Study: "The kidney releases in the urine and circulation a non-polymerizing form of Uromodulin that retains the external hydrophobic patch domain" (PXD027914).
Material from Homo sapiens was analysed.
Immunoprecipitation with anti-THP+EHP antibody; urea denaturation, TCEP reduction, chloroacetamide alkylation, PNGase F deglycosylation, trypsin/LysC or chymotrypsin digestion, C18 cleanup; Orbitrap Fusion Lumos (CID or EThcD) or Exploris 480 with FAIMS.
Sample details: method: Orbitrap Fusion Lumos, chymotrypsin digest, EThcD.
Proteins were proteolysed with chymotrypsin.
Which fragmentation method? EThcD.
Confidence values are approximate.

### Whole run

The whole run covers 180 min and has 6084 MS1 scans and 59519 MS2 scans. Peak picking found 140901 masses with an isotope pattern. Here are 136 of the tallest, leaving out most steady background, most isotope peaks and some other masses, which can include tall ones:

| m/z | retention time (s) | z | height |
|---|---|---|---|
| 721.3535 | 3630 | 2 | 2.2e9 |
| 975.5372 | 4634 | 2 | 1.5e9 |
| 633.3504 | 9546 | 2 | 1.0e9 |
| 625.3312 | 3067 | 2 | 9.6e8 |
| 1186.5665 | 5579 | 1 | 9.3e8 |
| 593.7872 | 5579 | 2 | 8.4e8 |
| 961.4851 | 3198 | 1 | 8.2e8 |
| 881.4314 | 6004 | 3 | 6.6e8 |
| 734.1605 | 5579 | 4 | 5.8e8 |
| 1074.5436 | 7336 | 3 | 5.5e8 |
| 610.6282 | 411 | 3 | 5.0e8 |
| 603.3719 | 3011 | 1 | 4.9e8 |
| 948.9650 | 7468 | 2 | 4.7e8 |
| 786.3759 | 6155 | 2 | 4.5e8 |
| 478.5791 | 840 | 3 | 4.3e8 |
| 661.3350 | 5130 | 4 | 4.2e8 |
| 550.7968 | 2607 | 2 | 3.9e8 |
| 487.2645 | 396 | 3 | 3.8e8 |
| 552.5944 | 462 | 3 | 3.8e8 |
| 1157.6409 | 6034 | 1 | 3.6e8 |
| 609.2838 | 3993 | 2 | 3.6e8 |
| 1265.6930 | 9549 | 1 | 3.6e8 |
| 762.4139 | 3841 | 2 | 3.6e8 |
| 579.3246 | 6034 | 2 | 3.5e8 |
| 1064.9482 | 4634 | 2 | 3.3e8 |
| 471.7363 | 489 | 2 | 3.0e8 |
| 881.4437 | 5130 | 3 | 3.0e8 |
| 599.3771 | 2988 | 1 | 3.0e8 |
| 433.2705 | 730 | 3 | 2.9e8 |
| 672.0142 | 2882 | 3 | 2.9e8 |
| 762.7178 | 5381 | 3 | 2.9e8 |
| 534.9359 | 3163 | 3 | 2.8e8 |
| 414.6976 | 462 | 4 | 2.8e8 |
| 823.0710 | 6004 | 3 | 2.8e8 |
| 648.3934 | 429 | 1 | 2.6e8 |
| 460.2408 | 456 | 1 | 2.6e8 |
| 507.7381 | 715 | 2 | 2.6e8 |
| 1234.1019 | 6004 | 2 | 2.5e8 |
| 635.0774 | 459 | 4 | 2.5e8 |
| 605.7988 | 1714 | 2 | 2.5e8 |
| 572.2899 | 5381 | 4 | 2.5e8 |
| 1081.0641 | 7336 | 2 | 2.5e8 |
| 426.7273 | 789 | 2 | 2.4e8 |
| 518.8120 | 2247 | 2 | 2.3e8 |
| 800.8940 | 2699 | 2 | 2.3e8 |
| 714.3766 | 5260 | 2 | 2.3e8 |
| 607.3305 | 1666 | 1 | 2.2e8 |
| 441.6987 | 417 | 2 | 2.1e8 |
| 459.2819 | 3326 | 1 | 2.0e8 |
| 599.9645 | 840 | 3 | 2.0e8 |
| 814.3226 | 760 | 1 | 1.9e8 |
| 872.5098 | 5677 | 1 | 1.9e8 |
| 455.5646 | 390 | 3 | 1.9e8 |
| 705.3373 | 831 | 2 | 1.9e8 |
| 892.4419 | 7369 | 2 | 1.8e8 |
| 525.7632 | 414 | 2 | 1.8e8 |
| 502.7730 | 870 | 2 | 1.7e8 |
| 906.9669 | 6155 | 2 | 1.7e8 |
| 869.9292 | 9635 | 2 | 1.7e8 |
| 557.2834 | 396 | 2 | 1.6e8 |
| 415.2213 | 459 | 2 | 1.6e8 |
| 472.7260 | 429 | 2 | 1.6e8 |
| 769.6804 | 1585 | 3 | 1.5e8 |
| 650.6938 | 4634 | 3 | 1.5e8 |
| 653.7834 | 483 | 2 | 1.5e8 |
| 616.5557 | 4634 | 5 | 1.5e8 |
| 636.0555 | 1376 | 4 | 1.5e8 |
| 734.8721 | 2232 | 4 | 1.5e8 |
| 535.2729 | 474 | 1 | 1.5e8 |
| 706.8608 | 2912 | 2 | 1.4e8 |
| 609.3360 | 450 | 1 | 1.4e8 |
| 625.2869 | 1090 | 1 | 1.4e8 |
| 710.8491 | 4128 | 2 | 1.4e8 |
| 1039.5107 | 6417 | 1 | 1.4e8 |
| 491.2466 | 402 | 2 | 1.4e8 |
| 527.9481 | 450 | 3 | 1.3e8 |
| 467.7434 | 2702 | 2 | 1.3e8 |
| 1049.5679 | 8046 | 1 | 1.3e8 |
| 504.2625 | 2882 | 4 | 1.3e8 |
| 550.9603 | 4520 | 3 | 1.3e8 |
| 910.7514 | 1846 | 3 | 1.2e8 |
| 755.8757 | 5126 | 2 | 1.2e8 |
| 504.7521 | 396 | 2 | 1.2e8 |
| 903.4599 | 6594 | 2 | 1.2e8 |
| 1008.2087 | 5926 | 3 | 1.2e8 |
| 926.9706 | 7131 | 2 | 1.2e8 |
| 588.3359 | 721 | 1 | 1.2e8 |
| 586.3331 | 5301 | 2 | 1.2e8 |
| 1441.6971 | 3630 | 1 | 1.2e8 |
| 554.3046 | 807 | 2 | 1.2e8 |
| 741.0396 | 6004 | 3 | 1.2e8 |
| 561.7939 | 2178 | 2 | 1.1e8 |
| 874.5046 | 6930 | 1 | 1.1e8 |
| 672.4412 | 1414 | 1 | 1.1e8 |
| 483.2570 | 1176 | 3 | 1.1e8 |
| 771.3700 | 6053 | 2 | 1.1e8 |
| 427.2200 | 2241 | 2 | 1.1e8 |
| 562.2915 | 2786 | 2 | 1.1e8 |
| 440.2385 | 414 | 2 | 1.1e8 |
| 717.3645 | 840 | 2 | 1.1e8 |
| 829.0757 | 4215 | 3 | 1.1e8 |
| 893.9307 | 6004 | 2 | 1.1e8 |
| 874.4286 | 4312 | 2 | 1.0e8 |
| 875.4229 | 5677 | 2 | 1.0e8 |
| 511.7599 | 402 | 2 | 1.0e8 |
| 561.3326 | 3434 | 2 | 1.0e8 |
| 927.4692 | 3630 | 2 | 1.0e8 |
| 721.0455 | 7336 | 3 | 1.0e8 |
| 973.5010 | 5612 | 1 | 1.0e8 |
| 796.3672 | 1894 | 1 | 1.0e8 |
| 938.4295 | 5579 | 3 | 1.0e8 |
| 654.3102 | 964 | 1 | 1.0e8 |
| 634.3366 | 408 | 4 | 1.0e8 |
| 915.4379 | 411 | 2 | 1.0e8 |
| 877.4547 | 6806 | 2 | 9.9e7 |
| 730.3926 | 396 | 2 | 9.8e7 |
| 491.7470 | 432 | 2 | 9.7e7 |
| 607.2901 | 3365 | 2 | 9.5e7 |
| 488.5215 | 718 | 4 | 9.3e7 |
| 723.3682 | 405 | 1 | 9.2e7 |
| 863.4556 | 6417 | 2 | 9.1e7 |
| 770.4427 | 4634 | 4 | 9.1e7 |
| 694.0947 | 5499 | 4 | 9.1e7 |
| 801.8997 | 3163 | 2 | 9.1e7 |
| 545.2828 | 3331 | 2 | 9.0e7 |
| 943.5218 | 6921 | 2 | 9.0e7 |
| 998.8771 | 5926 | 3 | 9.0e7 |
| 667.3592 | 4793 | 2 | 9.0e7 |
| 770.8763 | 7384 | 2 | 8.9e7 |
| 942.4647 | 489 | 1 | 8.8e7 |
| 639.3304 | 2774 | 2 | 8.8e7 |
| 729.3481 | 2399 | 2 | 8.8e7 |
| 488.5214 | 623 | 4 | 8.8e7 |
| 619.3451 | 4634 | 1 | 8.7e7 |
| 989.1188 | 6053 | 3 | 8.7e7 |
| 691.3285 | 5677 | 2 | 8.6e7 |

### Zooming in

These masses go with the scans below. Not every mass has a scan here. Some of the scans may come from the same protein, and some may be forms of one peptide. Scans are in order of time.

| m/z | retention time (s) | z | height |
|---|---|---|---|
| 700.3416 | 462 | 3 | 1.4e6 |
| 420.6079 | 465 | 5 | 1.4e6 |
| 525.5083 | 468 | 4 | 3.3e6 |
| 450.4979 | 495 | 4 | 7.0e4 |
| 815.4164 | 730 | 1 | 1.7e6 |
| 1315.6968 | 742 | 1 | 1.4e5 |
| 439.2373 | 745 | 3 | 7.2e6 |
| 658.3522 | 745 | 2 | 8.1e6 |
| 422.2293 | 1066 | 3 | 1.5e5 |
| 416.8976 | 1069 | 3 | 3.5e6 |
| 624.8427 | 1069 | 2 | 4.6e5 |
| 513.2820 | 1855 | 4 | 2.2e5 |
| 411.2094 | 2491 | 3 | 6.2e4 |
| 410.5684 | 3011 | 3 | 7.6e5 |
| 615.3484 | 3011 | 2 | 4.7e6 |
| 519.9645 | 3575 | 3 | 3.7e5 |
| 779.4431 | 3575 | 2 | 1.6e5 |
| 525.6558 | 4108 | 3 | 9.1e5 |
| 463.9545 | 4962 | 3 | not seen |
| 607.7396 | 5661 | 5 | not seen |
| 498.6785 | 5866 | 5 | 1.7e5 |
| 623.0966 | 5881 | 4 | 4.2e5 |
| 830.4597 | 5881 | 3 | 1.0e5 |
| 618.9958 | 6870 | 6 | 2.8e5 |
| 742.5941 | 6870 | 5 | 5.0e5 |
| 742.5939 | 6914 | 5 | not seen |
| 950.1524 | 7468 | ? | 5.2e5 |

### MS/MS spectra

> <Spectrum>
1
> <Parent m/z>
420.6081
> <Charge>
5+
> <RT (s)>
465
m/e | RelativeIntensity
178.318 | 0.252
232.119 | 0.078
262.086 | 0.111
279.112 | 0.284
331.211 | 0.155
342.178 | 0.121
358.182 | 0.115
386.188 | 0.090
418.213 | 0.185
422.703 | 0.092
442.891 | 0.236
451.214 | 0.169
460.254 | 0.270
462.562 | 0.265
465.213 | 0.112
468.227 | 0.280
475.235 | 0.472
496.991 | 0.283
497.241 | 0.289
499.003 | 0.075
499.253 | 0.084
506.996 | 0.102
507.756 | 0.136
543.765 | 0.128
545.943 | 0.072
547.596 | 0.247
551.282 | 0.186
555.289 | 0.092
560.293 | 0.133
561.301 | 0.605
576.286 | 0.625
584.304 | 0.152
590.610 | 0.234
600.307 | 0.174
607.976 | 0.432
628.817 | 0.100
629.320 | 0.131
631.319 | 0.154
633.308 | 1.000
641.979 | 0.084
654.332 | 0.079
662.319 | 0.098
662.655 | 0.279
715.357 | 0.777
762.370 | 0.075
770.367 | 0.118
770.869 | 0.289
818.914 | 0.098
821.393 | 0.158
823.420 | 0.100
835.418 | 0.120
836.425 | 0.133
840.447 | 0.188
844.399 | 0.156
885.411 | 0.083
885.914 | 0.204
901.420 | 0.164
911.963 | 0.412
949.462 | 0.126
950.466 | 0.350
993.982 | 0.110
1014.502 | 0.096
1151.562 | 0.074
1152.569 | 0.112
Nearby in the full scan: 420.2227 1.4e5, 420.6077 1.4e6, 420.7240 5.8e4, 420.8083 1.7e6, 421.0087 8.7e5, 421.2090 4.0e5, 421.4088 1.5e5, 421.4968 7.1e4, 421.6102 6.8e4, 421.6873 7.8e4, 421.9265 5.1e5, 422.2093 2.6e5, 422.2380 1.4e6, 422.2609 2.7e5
Match: TC(cam)SVLHEGLHNHHTEKSL [very high]
Matched peaks: b(2) 262.086, c(2) 279.112, z(3) 331.211, c(6)^2 358.182, z(7)^2 418.213, c(7)^2 422.703, c(8)^2 451.214, z(4) 460.254, z(12)^3 462.562, c(4) 465.213, c(12)^3 468.227, z(8)^2 475.235, c(9)^2 507.756, z(9)^2 543.765, z(14)^3 545.943, c(14)^3 547.596, y(14)^3 551.282, y(5)-NH3 560.293, z(5) 561.301, c(10)^2 576.286, y(15)^3 584.304, c(15)^3 590.610, z(10)^2 600.307, z(16)^3 607.976, z(11)^2 628.817, z(11)^2 isotope 629.320, c(11)^2 633.308, c(17)^3 662.319, c(6) 715.357, c(13)^2 770.367, z(7) 835.418, z(7)+H 836.425, c(7) 844.399, c(15)^2 885.411, c(8) 901.420, z(8) 949.462, z(8)+H 950.466, c(9) 1014.502, c(10) 1151.562

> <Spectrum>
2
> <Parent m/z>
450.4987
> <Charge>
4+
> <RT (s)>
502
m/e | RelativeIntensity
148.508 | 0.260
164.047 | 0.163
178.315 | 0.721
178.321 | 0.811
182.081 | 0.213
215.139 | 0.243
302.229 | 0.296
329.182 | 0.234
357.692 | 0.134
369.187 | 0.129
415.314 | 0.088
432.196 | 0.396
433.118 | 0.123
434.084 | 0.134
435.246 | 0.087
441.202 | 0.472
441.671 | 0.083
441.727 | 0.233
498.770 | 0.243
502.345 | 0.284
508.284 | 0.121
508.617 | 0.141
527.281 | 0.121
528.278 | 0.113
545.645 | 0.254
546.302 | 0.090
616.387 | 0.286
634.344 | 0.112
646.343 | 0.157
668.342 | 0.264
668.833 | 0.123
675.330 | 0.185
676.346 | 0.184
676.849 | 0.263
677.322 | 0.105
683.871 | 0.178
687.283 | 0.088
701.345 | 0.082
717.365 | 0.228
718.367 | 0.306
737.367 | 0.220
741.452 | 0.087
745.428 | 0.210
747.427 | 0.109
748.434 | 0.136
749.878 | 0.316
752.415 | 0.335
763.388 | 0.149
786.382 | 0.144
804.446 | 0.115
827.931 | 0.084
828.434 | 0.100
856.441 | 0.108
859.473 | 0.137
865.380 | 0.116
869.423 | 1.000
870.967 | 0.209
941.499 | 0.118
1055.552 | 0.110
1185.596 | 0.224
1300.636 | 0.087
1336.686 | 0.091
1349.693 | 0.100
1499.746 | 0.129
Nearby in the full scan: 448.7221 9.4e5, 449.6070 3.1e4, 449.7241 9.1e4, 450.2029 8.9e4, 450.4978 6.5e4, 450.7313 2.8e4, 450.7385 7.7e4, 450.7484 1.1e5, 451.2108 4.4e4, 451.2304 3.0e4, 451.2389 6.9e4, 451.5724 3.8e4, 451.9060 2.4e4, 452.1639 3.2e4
Match: KRLSNENHGIAQRIY [very high]
From: Inter-alpha-trypsin inhibitor heavy chain H2 (ITIH2, P19823)
Matched peaks: y(1) 182.081, c(2) 302.229, c(3) 415.314, z(3) 435.246, c(8)^2 498.770, c(4) 502.345, c(9)^2 527.281, z(9)^2 528.278, c(14)^3 545.645, c(5) 616.387, z(5) 634.344, y(12)^2 701.345, c(6) 745.428, z(6) 747.427, z(6)+H 748.434, z(13)^2 749.878, z(7) 804.446, z(14)^2 827.931, z(14)^2 isotope 828.434, c(7) 859.473, z(8) 941.499, z(9) 1055.552, z(10)+H 1185.596

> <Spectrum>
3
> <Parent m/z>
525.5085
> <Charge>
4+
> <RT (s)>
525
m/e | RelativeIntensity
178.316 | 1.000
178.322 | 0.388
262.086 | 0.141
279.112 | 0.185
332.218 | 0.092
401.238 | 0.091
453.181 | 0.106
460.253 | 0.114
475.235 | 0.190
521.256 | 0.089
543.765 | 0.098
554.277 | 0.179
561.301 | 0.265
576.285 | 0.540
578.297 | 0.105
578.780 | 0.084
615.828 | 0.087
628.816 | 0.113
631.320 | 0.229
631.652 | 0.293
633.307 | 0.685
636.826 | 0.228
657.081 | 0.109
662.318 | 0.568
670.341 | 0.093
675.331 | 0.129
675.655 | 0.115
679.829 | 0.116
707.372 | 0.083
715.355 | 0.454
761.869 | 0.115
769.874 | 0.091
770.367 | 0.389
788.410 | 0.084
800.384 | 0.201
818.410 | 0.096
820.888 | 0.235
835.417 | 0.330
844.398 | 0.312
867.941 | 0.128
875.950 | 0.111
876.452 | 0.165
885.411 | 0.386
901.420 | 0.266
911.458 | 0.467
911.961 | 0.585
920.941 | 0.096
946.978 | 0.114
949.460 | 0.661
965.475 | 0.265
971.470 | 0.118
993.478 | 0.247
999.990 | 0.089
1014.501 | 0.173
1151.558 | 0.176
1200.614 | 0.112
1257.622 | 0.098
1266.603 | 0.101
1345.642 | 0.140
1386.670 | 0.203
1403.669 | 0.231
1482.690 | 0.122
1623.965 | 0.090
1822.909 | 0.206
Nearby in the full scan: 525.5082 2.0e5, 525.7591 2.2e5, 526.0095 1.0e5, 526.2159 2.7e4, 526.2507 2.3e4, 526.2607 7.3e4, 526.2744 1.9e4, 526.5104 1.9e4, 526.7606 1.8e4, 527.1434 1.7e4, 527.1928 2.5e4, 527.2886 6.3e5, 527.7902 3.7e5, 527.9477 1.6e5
Same neutral mass as scan 1, at another charge. The peaks in common include scan 1's c(17)^3, z(4), z(5), z(7), z(8), z(8)^2, z(9)^2 and z(11)^2.
Match: TC(cam)SVLHEGLHNHHTEKSL [very high]
Matched peaks: b(2) 262.086, c(2) 279.112, z(3)+H 332.218, z(4) 460.253, z(8)^2 475.235, prec-NH3^4 521.256, z(9)^2 543.765, z(5) 561.301, c(10)^2 576.285, c(5) 578.297, z(11)^2 628.816, c(11)^2 633.307, y(11)^2 636.826, c(17)^3 662.318, c(6) 715.355, z(13)^2 761.869, y(13)^2 769.874, c(13)^2 770.367, z(14)^2 818.410, c(14)^2 820.888, z(7) 835.417, c(7) 844.398, z(15)^2 867.941, y(15)^2 875.950, y(15)^2 isotope 876.452, c(15)^2 885.411, c(8) 901.420, z(16)^2 911.458, z(16)^2 isotope 911.961, z(8) 949.460, y(8) 965.475, c(9) 1014.501, c(10) 1151.558, z(10)+H 1200.614, z(12)+H 1386.670, z(16)+H 1822.909

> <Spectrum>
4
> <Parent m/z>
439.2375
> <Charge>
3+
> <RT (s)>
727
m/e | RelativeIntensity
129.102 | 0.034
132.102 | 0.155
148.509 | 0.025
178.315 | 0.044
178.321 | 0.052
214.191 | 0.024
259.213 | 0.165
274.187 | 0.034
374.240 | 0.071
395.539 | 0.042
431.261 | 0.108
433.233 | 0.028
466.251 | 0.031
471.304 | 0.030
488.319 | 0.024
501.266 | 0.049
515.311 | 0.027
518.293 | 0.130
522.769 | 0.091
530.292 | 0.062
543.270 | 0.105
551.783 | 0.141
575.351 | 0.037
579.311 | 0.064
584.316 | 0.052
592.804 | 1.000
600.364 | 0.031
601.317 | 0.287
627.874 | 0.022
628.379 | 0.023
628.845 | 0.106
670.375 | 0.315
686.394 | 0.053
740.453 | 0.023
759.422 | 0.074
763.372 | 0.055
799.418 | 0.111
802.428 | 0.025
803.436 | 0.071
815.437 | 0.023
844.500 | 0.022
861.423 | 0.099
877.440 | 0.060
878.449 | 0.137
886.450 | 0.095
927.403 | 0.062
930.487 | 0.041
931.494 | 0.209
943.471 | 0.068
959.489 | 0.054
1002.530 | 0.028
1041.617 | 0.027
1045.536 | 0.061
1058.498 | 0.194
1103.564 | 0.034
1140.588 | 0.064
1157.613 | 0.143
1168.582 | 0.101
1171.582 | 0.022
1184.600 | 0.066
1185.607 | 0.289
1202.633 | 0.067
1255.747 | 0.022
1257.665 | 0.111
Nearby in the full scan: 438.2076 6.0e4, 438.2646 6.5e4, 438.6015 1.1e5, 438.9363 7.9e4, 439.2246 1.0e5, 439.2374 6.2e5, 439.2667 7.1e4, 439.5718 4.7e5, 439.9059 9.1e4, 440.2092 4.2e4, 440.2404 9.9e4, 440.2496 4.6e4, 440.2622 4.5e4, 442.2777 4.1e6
Match: KIDGSERQNGVL [very high]
Matched peaks: y(1) 132.102, a(2) 214.191, c(2) 259.213, c(3) 374.240, c(4) 431.261, prec-H2O^3 433.233, c(8)^2 466.251, b(5) 501.266, c(5) 518.293, y(5) 530.292, b(10)^2 543.270, c(10)^2 551.783, b(11)^2 592.804, c(11)^2 601.317, z(6) 670.375, y(6) 686.394, z(7) 799.418, c(7)-H 802.428, c(7) 803.436, y(7) 815.437, z(8) 886.450, c(8)-H 930.487, c(8) 931.494, z(9) 943.471, y(9) 959.489, c(9) 1045.536, z(10) 1058.498, z(11) 1171.582, b(11) 1184.600

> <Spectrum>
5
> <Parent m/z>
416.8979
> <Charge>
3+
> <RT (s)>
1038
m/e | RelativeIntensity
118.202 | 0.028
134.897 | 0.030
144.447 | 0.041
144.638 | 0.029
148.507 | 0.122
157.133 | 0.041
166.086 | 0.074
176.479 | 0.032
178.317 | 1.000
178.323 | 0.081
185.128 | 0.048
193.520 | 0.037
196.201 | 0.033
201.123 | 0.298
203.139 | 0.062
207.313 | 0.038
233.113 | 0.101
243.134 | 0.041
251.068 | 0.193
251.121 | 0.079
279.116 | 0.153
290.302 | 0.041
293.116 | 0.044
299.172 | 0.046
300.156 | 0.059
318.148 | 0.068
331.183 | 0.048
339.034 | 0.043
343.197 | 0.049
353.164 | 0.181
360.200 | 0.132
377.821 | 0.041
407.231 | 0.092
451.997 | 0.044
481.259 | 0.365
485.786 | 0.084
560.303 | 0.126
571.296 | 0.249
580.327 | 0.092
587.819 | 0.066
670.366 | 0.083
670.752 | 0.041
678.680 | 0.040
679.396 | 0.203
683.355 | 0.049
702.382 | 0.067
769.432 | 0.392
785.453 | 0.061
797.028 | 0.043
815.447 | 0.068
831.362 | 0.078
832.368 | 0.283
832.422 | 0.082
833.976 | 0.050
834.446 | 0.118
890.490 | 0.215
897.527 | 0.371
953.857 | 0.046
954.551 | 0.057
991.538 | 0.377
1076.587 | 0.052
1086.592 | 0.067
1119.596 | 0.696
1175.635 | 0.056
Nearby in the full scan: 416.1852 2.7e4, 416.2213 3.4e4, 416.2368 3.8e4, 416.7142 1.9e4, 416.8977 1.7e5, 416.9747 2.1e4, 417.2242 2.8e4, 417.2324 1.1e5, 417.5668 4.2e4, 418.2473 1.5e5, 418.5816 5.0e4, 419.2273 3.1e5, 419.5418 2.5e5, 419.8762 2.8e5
Match: FMGKVVNPTQK [very high]
From: Alpha-1-antitrypsin (SERPINA1, P01009)
Matched peaks: a(2) 251.121, b(2) 279.116, c(3) 353.164, z(3) 360.200, c(4) 481.259, y(9)^2 485.786, c(10)^2 560.303, z(5) 571.296, c(5) 580.327, z(6) 670.366, c(6) 679.396, z(7) 769.432, y(7) 785.453, c(8) 890.490, z(8) 897.527, z(9) 954.551, c(9) 991.538, z(10)+H 1086.592, c(10) 1119.596

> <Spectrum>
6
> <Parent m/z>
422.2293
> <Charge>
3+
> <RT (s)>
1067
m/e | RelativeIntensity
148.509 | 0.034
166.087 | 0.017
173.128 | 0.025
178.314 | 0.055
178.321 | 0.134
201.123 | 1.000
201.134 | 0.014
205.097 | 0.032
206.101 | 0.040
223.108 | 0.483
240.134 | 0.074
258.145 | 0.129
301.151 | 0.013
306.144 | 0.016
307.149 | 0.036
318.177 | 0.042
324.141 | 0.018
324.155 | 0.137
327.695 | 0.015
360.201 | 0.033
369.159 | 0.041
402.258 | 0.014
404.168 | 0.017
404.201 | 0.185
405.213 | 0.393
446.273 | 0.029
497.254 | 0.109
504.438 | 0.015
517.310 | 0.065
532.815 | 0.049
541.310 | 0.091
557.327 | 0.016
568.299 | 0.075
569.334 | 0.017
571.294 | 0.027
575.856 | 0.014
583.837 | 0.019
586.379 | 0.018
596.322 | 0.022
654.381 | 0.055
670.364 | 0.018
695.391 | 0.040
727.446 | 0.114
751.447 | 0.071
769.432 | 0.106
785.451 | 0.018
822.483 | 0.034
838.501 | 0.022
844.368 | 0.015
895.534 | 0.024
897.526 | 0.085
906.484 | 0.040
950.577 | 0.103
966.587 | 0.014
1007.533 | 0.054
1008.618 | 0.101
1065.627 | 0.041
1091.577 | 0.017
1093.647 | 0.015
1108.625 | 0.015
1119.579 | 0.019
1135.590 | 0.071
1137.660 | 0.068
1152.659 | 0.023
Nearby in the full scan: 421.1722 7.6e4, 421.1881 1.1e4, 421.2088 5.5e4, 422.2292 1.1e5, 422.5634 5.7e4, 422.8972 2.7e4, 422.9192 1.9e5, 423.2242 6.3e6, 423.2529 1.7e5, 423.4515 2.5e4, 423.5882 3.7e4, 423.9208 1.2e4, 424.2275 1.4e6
Against scan 5, this peptide measures about 15.99 Da heavier. Shared peaks include that scan's y(7), z(3), z(5), z(6), z(7) and z(8). Moved by the same mass: scan 5's c(3) to 369.159, c(4) to 497.254, c(5) to 596.322, c(6) to 695.391, c(8) to 906.484.
Match: FM(ox)GKVVNPTQK [very high]
From: Alpha-1-antitrypsin (SERPINA1, P01009)
Matched peaks: y(2)-NH3 258.145, a(3) 324.141, z(3) 360.201, c(3) 369.159, c(4) 497.254, c(10)^2 568.299, z(5) 571.294, c(5) 596.322, z(6) 670.364, c(6) 695.391, z(7) 769.432, y(7) 785.451, y(8)-H2O 895.534, z(8) 897.526, c(8) 906.484, c(9) 1007.533, c(10) 1135.590

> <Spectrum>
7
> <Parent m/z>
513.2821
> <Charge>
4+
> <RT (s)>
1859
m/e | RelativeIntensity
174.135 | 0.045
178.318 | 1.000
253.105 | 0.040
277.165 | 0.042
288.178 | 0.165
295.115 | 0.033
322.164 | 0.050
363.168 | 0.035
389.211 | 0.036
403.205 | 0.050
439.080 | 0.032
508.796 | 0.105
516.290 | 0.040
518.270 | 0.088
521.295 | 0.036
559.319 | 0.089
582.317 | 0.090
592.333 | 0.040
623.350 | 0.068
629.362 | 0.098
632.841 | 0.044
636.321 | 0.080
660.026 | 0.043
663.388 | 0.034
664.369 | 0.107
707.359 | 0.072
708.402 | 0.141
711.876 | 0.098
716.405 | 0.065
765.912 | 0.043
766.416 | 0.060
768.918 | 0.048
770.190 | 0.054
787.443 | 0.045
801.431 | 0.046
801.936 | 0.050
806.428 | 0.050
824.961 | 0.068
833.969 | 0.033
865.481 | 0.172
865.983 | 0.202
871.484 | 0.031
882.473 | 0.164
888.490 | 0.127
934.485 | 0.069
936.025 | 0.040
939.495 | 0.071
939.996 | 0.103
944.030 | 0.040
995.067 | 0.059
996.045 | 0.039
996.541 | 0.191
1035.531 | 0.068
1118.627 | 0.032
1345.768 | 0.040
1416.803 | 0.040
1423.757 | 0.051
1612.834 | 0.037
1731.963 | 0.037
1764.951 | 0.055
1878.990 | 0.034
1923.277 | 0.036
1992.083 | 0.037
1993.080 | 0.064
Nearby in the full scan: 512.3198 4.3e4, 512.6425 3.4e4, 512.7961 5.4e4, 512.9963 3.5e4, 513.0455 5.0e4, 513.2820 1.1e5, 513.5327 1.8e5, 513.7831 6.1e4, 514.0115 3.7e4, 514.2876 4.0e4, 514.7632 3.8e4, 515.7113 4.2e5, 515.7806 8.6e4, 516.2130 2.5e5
Match: RNDLISATKTQVADAKRY [very high]
From: Inter-alpha-trypsin inhibitor heavy chain H2 (ITIH2, P19823)
Matched peaks: c(1) 174.135, c(2) 288.178, z(2) 322.164, c(3) 403.205, c(9)^2 508.796, c(4) 516.290, z(9)^2 518.270, z(4) 521.295, c(10)^2 559.319, z(10)^2 582.317, c(11)^2 623.350, z(11)^2 632.841, z(5) 636.321, b(12)^2 664.369, z(6) 707.359, c(13)^2 708.402, z(13)^2 711.876, c(6) 716.405, c(14)^2 765.912, c(14)^2 isotope 766.416, c(7) 787.443, c(15)^2 801.431, c(15)^2 isotope 801.936, z(7) 806.428, z(15)^2 824.961, c(16)^2 865.481, c(16)^2 isotope 865.983, z(16)^2 882.473, c(8) 888.490, z(8) 934.485, z(17)^2 939.495, z(17)^2 isotope 939.996, z(9) 1035.531, z(13)+H 1423.757, z(16)+H 1764.951, z(17)+H 1878.990

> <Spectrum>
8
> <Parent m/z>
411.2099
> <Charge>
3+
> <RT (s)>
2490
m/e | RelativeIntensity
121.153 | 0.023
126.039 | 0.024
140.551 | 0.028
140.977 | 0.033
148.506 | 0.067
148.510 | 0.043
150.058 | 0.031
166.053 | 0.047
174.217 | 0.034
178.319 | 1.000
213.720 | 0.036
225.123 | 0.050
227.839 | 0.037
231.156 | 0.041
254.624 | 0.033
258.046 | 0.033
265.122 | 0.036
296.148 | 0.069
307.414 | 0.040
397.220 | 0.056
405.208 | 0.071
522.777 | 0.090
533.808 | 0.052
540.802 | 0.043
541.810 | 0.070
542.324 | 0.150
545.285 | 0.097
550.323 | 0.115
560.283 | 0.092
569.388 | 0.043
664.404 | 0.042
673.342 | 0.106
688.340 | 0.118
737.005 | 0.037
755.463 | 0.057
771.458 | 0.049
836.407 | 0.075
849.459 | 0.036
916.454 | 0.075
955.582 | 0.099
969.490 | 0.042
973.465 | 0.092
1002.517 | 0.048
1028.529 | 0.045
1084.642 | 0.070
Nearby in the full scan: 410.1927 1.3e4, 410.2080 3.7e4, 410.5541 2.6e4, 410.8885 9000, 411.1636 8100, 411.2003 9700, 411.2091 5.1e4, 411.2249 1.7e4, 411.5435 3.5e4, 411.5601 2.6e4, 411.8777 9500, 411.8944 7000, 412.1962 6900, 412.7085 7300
Match: ELHYQEVKW [very high]
From: Inter-alpha-trypsin inhibitor heavy chain H2 (ITIH2, P19823)
Matched peaks: b(2)-H2O 225.123, c(3) 397.220, prec-H2O^3 405.208, c(8)^2 522.777, z(4) 545.285, c(4) 560.283, z(5) 673.342, c(5) 688.340, z(6) 836.407, c(7) 916.454, z(7) 973.465

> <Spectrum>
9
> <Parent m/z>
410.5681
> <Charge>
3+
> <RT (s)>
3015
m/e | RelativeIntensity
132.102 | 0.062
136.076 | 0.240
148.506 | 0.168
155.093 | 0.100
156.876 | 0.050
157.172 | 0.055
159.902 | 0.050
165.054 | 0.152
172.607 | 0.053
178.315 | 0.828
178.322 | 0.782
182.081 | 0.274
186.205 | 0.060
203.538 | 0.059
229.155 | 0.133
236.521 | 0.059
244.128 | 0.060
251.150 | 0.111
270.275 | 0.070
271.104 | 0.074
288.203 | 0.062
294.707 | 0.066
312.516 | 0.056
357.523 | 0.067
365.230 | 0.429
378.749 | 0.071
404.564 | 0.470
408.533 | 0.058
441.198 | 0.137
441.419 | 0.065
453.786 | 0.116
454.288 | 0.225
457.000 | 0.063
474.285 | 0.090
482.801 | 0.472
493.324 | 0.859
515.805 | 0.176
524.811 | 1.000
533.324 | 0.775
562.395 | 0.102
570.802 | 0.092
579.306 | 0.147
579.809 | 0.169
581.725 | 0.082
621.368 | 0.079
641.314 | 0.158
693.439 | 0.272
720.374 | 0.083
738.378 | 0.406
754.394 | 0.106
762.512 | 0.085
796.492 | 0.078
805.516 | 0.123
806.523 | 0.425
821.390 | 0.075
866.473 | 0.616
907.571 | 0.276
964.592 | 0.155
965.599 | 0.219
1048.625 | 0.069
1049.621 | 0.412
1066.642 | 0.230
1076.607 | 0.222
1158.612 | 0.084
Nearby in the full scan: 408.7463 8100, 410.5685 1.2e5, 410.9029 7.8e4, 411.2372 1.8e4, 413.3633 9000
Match: HLPKLSITGTY [very high]
From: Alpha-1-antitrypsin (SERPINA1, P01009)
Matched peaks: imm Y 136.076, c(1) 155.093, y(1) 182.081, b(2) 251.150, c(3) 365.230, prec-H2O^3 404.564, y(4) 441.198, c(8)^2 454.288, b(9)^2 474.285, c(9)^2 482.801, c(4) 493.324, b(10)-H2O^2 515.805, b(10)^2 524.811, c(10)^2 533.324, y(6) 641.314, c(6) 693.439, z(7) 738.378, y(7) 754.394, c(7)-H 805.516, c(7) 806.523, z(8) 866.473, c(8) 907.571, c(9) 964.592, z(10) 1076.607

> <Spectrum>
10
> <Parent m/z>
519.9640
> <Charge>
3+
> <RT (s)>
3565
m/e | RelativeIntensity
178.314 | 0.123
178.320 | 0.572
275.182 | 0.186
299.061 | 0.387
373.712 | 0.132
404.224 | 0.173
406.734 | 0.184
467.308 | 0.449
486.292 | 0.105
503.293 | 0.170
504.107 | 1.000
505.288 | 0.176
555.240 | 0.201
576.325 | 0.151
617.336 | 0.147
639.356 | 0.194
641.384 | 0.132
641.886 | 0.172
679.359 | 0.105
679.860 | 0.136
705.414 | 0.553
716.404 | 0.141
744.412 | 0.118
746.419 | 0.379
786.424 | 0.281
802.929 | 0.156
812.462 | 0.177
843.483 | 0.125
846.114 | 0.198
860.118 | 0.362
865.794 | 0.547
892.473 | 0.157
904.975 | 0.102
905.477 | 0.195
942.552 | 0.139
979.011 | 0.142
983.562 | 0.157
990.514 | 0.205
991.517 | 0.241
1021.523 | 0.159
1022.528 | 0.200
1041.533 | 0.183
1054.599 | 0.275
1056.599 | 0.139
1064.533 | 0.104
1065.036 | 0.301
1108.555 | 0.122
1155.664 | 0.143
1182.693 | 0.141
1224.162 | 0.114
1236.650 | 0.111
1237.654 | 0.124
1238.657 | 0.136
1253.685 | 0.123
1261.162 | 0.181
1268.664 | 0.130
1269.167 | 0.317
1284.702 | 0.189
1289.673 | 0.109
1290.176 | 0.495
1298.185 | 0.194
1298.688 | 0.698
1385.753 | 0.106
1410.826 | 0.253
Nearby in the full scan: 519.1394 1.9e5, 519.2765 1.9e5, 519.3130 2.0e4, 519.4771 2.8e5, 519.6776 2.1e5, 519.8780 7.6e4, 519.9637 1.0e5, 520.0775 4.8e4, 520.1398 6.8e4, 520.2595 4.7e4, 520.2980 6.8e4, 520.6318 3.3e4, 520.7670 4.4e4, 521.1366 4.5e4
Match: RTEVNVLPGAKVQF [very high]
From: Inter-alpha-trypsin inhibitor heavy chain H2 (ITIH2, P19823)
Matched peaks: c(2) 275.182, y(7)^2 373.712, c(3) 404.224, b(7)^2 406.734, c(4) 503.293, z(4) 505.288, z(5) 576.325, c(5) 617.336, c(12)^2 641.384, c(12)^2 isotope 641.886, c(13)^2 705.414, c(6) 716.404, y(7) 746.419, b(7) 812.462, z(8) 843.483, z(9) 942.552, c(9) 983.562, c(10) 1054.599, z(10) 1056.599, z(11) 1155.664, c(11) 1182.693, z(12) 1284.702, z(13) 1385.753

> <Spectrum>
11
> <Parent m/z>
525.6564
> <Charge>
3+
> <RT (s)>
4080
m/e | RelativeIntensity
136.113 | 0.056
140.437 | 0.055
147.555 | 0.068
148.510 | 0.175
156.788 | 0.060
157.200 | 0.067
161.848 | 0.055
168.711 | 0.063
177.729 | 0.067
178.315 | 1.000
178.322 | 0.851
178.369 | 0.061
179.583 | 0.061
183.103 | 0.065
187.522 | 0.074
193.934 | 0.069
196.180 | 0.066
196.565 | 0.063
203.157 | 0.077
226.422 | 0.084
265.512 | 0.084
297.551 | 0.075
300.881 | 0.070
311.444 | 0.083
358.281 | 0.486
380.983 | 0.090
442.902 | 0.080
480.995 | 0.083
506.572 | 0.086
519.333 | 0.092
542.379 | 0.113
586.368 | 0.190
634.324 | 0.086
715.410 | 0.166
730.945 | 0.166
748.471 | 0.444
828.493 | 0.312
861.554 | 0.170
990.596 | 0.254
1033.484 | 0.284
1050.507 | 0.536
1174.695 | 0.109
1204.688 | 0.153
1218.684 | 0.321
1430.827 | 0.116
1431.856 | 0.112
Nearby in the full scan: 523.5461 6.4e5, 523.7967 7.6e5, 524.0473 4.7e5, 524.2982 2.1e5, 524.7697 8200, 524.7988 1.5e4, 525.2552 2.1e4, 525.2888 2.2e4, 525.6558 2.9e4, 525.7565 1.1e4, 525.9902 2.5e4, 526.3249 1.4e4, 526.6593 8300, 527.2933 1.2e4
Match: KLVDKFLEDVKKL [very high]
From: Alpha-1-antitrypsin (SERPINA1, P01009)
Matched peaks: c(3) 358.281, z(5) 586.368, z(6) 715.410, c(12)^2 730.945, c(6) 748.471, z(7) 828.493, c(7) 861.554, c(8) 990.596, c(10) 1204.688, z(10) 1218.684, z(12) 1430.827

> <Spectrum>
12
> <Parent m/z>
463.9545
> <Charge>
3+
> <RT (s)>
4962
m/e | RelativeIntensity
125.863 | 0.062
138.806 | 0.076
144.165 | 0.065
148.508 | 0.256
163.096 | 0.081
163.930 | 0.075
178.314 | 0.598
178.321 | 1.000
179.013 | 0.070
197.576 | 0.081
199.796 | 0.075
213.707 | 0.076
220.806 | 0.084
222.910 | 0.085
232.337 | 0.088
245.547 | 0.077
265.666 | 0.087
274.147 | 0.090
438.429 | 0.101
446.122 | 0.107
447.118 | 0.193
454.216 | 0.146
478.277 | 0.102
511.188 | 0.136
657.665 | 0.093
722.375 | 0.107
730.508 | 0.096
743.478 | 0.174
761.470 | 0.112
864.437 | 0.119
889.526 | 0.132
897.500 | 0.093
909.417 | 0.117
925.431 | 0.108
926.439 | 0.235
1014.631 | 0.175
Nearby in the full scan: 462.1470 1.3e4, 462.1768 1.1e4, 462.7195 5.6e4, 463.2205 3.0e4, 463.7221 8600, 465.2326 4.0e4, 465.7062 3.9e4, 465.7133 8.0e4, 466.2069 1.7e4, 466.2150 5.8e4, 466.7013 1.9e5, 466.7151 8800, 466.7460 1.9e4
Match: KSVLGQLGITKVF [high]
From: Alpha-1-antitrypsin (SERPINA1, P01009)
Matched peaks: z(4) 478.277, c(7) 743.478, z(7) 761.470, z(8) 889.526, c(10) 1014.631

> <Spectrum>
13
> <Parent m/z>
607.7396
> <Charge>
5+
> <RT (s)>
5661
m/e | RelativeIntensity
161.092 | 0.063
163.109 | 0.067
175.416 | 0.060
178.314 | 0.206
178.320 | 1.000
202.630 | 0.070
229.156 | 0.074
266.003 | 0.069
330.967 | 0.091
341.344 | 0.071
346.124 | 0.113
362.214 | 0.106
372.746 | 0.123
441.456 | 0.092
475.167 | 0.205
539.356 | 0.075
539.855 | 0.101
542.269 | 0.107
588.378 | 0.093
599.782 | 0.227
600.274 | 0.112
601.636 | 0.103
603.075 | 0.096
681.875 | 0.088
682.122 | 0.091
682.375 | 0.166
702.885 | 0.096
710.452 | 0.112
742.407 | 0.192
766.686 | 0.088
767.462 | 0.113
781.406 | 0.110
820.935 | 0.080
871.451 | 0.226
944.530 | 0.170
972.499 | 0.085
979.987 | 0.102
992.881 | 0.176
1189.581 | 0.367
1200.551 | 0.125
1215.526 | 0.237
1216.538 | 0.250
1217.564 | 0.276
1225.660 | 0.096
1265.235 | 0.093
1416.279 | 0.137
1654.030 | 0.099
Match: none found

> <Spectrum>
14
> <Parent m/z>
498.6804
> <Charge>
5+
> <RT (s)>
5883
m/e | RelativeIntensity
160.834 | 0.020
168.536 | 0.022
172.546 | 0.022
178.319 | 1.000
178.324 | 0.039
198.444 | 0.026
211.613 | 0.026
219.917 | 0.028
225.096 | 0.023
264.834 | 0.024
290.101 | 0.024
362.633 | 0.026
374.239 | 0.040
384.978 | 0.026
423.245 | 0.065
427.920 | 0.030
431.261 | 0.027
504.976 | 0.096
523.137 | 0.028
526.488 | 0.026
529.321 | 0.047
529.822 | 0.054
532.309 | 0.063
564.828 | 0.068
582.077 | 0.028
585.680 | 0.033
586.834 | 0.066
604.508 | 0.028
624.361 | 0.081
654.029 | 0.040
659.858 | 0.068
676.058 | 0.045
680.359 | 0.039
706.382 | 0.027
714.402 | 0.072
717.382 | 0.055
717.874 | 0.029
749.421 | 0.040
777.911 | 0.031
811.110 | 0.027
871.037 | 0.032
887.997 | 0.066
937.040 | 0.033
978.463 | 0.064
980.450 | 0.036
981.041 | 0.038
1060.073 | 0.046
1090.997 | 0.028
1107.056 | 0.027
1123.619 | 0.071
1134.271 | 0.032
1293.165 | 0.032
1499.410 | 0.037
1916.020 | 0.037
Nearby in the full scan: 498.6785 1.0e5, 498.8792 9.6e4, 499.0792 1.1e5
Match: VEKGTQGKIVDLVKELDRDTVF [high]
From: Alpha-1-antitrypsin (SERPINA1, P01009)
Matched peaks: c(3) 374.239, c(8)^2 423.245, c(4) 431.261, c(14)^3 504.976, c(10)^2 529.321, c(10)^2 isotope 529.822, c(5) 532.309, c(16)^3 585.680, c(11)^2 586.834, z(11)^2 659.858, c(18)^3 676.058, z(19)^3 706.382, c(19)^3 714.402, c(7) 717.382, z(8) 978.463

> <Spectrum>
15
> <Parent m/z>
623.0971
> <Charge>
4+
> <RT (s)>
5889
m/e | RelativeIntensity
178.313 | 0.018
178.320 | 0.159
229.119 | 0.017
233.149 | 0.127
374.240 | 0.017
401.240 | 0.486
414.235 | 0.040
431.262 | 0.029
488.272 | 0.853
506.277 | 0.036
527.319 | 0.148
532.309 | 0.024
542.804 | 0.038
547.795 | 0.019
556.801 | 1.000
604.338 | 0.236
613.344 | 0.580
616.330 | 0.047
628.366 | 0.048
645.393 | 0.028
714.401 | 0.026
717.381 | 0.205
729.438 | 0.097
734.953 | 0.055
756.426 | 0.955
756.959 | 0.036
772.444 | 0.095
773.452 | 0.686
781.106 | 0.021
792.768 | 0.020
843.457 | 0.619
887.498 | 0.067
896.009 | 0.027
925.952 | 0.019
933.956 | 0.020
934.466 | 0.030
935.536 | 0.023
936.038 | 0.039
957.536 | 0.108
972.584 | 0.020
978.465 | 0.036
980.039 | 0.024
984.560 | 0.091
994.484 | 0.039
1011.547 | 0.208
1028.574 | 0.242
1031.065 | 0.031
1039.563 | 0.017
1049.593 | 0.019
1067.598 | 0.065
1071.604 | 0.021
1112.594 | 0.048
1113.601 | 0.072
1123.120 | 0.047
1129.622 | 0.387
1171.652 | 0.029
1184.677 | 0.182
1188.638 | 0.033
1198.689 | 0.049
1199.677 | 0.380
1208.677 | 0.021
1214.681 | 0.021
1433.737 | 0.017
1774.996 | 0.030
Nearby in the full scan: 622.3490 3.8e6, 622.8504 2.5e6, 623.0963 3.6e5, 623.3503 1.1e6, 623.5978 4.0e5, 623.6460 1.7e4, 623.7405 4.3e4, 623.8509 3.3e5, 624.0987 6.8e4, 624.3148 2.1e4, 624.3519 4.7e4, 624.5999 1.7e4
Same neutral mass as scan 14, at another charge and at about the same time. Recurring here: scan 14's c(3), c(4), c(5), c(19)^3 and z(8).
Match: VEKGTQGKIVDLVKELDRDTVF [high]
From: Alpha-1-antitrypsin (SERPINA1, P01009)
Matched peaks: b(2) 229.119, c(3) 374.240, b(4) 414.235, c(4) 431.262, c(5) 532.309, c(19)^3 714.401, c(14)^2 756.959, c(21)^3 781.106, z(15)^2 887.498, c(17)^2 935.536, c(17)^2 isotope 936.038, z(8) 978.465, z(17)^2 980.039, y(8) 994.484, z(20)^2 1123.120, c(11)-H 1171.652, z(12) 1433.737, z(15)+H 1774.996

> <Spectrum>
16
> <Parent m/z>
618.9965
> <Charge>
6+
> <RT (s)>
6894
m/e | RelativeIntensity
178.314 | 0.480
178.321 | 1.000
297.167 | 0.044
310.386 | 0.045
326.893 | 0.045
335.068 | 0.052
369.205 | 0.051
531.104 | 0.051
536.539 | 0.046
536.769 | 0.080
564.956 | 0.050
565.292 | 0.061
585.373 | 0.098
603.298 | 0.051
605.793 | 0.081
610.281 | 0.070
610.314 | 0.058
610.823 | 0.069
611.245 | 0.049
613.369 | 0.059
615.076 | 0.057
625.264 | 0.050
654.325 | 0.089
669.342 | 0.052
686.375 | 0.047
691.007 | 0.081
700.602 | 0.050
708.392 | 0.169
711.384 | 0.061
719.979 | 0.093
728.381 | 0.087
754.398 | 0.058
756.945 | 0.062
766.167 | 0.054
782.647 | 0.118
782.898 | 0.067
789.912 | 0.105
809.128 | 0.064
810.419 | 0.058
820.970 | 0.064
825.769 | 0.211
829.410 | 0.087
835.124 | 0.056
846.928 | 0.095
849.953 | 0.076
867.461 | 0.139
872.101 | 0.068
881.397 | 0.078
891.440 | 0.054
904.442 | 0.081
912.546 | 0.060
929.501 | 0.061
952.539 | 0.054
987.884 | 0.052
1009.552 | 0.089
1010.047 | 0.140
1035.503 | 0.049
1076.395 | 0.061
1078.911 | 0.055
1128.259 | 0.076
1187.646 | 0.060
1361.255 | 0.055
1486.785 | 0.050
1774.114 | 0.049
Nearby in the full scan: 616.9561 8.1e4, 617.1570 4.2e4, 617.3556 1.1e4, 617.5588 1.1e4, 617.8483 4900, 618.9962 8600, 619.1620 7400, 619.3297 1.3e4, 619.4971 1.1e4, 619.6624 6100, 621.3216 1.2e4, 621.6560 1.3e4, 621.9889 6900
Match: TVNFGDTEEAKKQINDYVEKGTQGKIVDLVKEL [high]
From: Alpha-1-antitrypsin (SERPINA1, P01009)
Matched peaks: c(15)^3 564.956, c(15)^3 isotope 565.292, z(5) 585.373, c(16)^3 603.298, z(11)^2 613.369, c(12)^2 669.342, z(19)^3 711.384, c(14)^2 789.912, z(15)^2 820.970, b(15)-H2O^2 829.410, c(15)^2 846.928, c(8) 881.397, c(16)^2 904.442, z(8) 912.546, z(18)^2 1009.552, z(18)^2 isotope 1010.047, c(18)^2 1035.503

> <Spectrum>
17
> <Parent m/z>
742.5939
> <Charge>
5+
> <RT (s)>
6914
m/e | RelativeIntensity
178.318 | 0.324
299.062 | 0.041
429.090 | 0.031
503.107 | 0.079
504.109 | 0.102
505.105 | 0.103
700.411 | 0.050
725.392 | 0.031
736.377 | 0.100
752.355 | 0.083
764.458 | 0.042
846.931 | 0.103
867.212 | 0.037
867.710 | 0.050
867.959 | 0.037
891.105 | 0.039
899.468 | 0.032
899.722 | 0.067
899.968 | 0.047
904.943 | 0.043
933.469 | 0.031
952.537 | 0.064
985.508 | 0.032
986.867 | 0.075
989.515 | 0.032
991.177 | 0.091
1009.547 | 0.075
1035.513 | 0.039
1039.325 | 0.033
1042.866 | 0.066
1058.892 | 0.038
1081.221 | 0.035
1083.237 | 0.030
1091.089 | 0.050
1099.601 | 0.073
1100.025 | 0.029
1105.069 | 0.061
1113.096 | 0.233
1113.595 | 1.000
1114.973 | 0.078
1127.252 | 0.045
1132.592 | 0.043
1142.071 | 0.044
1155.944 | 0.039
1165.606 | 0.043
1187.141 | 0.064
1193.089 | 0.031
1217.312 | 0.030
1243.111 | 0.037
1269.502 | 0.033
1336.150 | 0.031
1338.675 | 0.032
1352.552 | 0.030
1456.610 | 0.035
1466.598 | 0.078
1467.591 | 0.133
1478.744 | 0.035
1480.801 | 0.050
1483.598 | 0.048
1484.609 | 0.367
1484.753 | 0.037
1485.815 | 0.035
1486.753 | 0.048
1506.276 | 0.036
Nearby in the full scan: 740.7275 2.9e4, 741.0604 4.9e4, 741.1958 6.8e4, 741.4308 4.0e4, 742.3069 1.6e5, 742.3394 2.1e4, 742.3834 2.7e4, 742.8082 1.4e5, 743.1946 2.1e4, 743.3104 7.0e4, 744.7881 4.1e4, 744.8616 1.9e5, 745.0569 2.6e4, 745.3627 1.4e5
Same neutral mass as scan 16, in a different charge state and at about the same time. Shared peaks include scan 16's c(15)^2, c(18)^2 and z(18)^2.
Match: TVNFGDTEEAKKQINDYVEKGTQGKIVDLVKEL [high]
From: Alpha-1-antitrypsin (SERPINA1, P01009)
Matched peaks: c(7) 752.355, y(14)^2 764.458, c(15)^2 846.931, c(25)^3 933.469, z(26)^3 986.867, z(18)^2 1009.547, c(18)^2 1035.513, z(28)^3 1058.892, y(29)^3 1083.237, c(19)^2 1100.025, c(31)^3 1155.944, z(21)^2 1187.141, c(22)^2 1243.111

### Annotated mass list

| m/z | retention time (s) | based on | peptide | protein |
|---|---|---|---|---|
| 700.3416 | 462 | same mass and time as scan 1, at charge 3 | TC(cam)SVLHEGLHNHHTEKSL | - |
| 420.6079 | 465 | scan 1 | TC(cam)SVLHEGLHNHHTEKSL | - |
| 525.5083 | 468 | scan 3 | TC(cam)SVLHEGLHNHHTEKSL | - |
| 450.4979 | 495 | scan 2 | KRLSNENHGIAQRIY | ITIH2 |
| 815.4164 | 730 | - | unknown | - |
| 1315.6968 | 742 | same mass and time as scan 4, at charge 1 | KIDGSERQNGVL | - |
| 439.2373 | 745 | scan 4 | KIDGSERQNGVL | - |
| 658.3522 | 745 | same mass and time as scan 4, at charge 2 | KIDGSERQNGVL | - |
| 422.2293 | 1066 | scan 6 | FM(ox)GKVVNPTQK | SERPINA1 |
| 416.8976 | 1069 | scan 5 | FMGKVVNPTQK | SERPINA1 |
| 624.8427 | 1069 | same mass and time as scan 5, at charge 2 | FMGKVVNPTQK | SERPINA1 |
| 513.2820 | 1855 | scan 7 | RNDLISATKTQVADAKRY | ITIH2 |
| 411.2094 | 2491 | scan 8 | ELHYQEVKW | ITIH2 |
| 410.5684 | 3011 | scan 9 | HLPKLSITGTY | SERPINA1 |
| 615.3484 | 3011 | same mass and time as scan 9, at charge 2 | HLPKLSITGTY | SERPINA1 |
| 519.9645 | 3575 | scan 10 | RTEVNVLPGAKVQF | ITIH2 |
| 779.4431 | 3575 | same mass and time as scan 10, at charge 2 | RTEVNVLPGAKVQF | ITIH2 |
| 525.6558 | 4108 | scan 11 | KLVDKFLEDVKKL | SERPINA1 |
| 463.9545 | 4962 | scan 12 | KSVLGQLGITKVF | SERPINA1 |
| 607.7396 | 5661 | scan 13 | unknown | - |
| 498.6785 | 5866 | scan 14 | VEKGTQGKIVDLVKELDRDTVF | SERPINA1 |
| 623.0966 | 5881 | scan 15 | VEKGTQGKIVDLVKELDRDTVF | SERPINA1 |
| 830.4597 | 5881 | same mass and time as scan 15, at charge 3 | VEKGTQGKIVDLVKELDRDTVF | SERPINA1 |
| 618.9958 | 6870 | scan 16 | TVNFGDTEEAKKQINDYVEKGTQGKIVDLVKEL | SERPINA1 |
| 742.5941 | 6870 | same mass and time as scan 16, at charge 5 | TVNFGDTEEAKKQINDYVEKGTQGKIVDLVKEL | SERPINA1 |
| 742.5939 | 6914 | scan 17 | TVNFGDTEEAKKQINDYVEKGTQGKIVDLVKEL | SERPINA1 |
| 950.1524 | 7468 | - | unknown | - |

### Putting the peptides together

- Scans 2, 7, 8 and 10: 4 peptides of Inter-alpha-trypsin inhibitor heavy chain H2 (ITIH2, P19823). These scans cover residues 166-188, 359-376 and 463-477 of its 946 residues.
- Scans 5, 6, 9, 11, 12, 14, 15, 16 and 17: 6 peptides of Alpha-1-antitrypsin (SERPINA1, P01009). These scans cover residues 149-161, 168-206, 311-321, 324-336 and 408-418 of its 418 residues.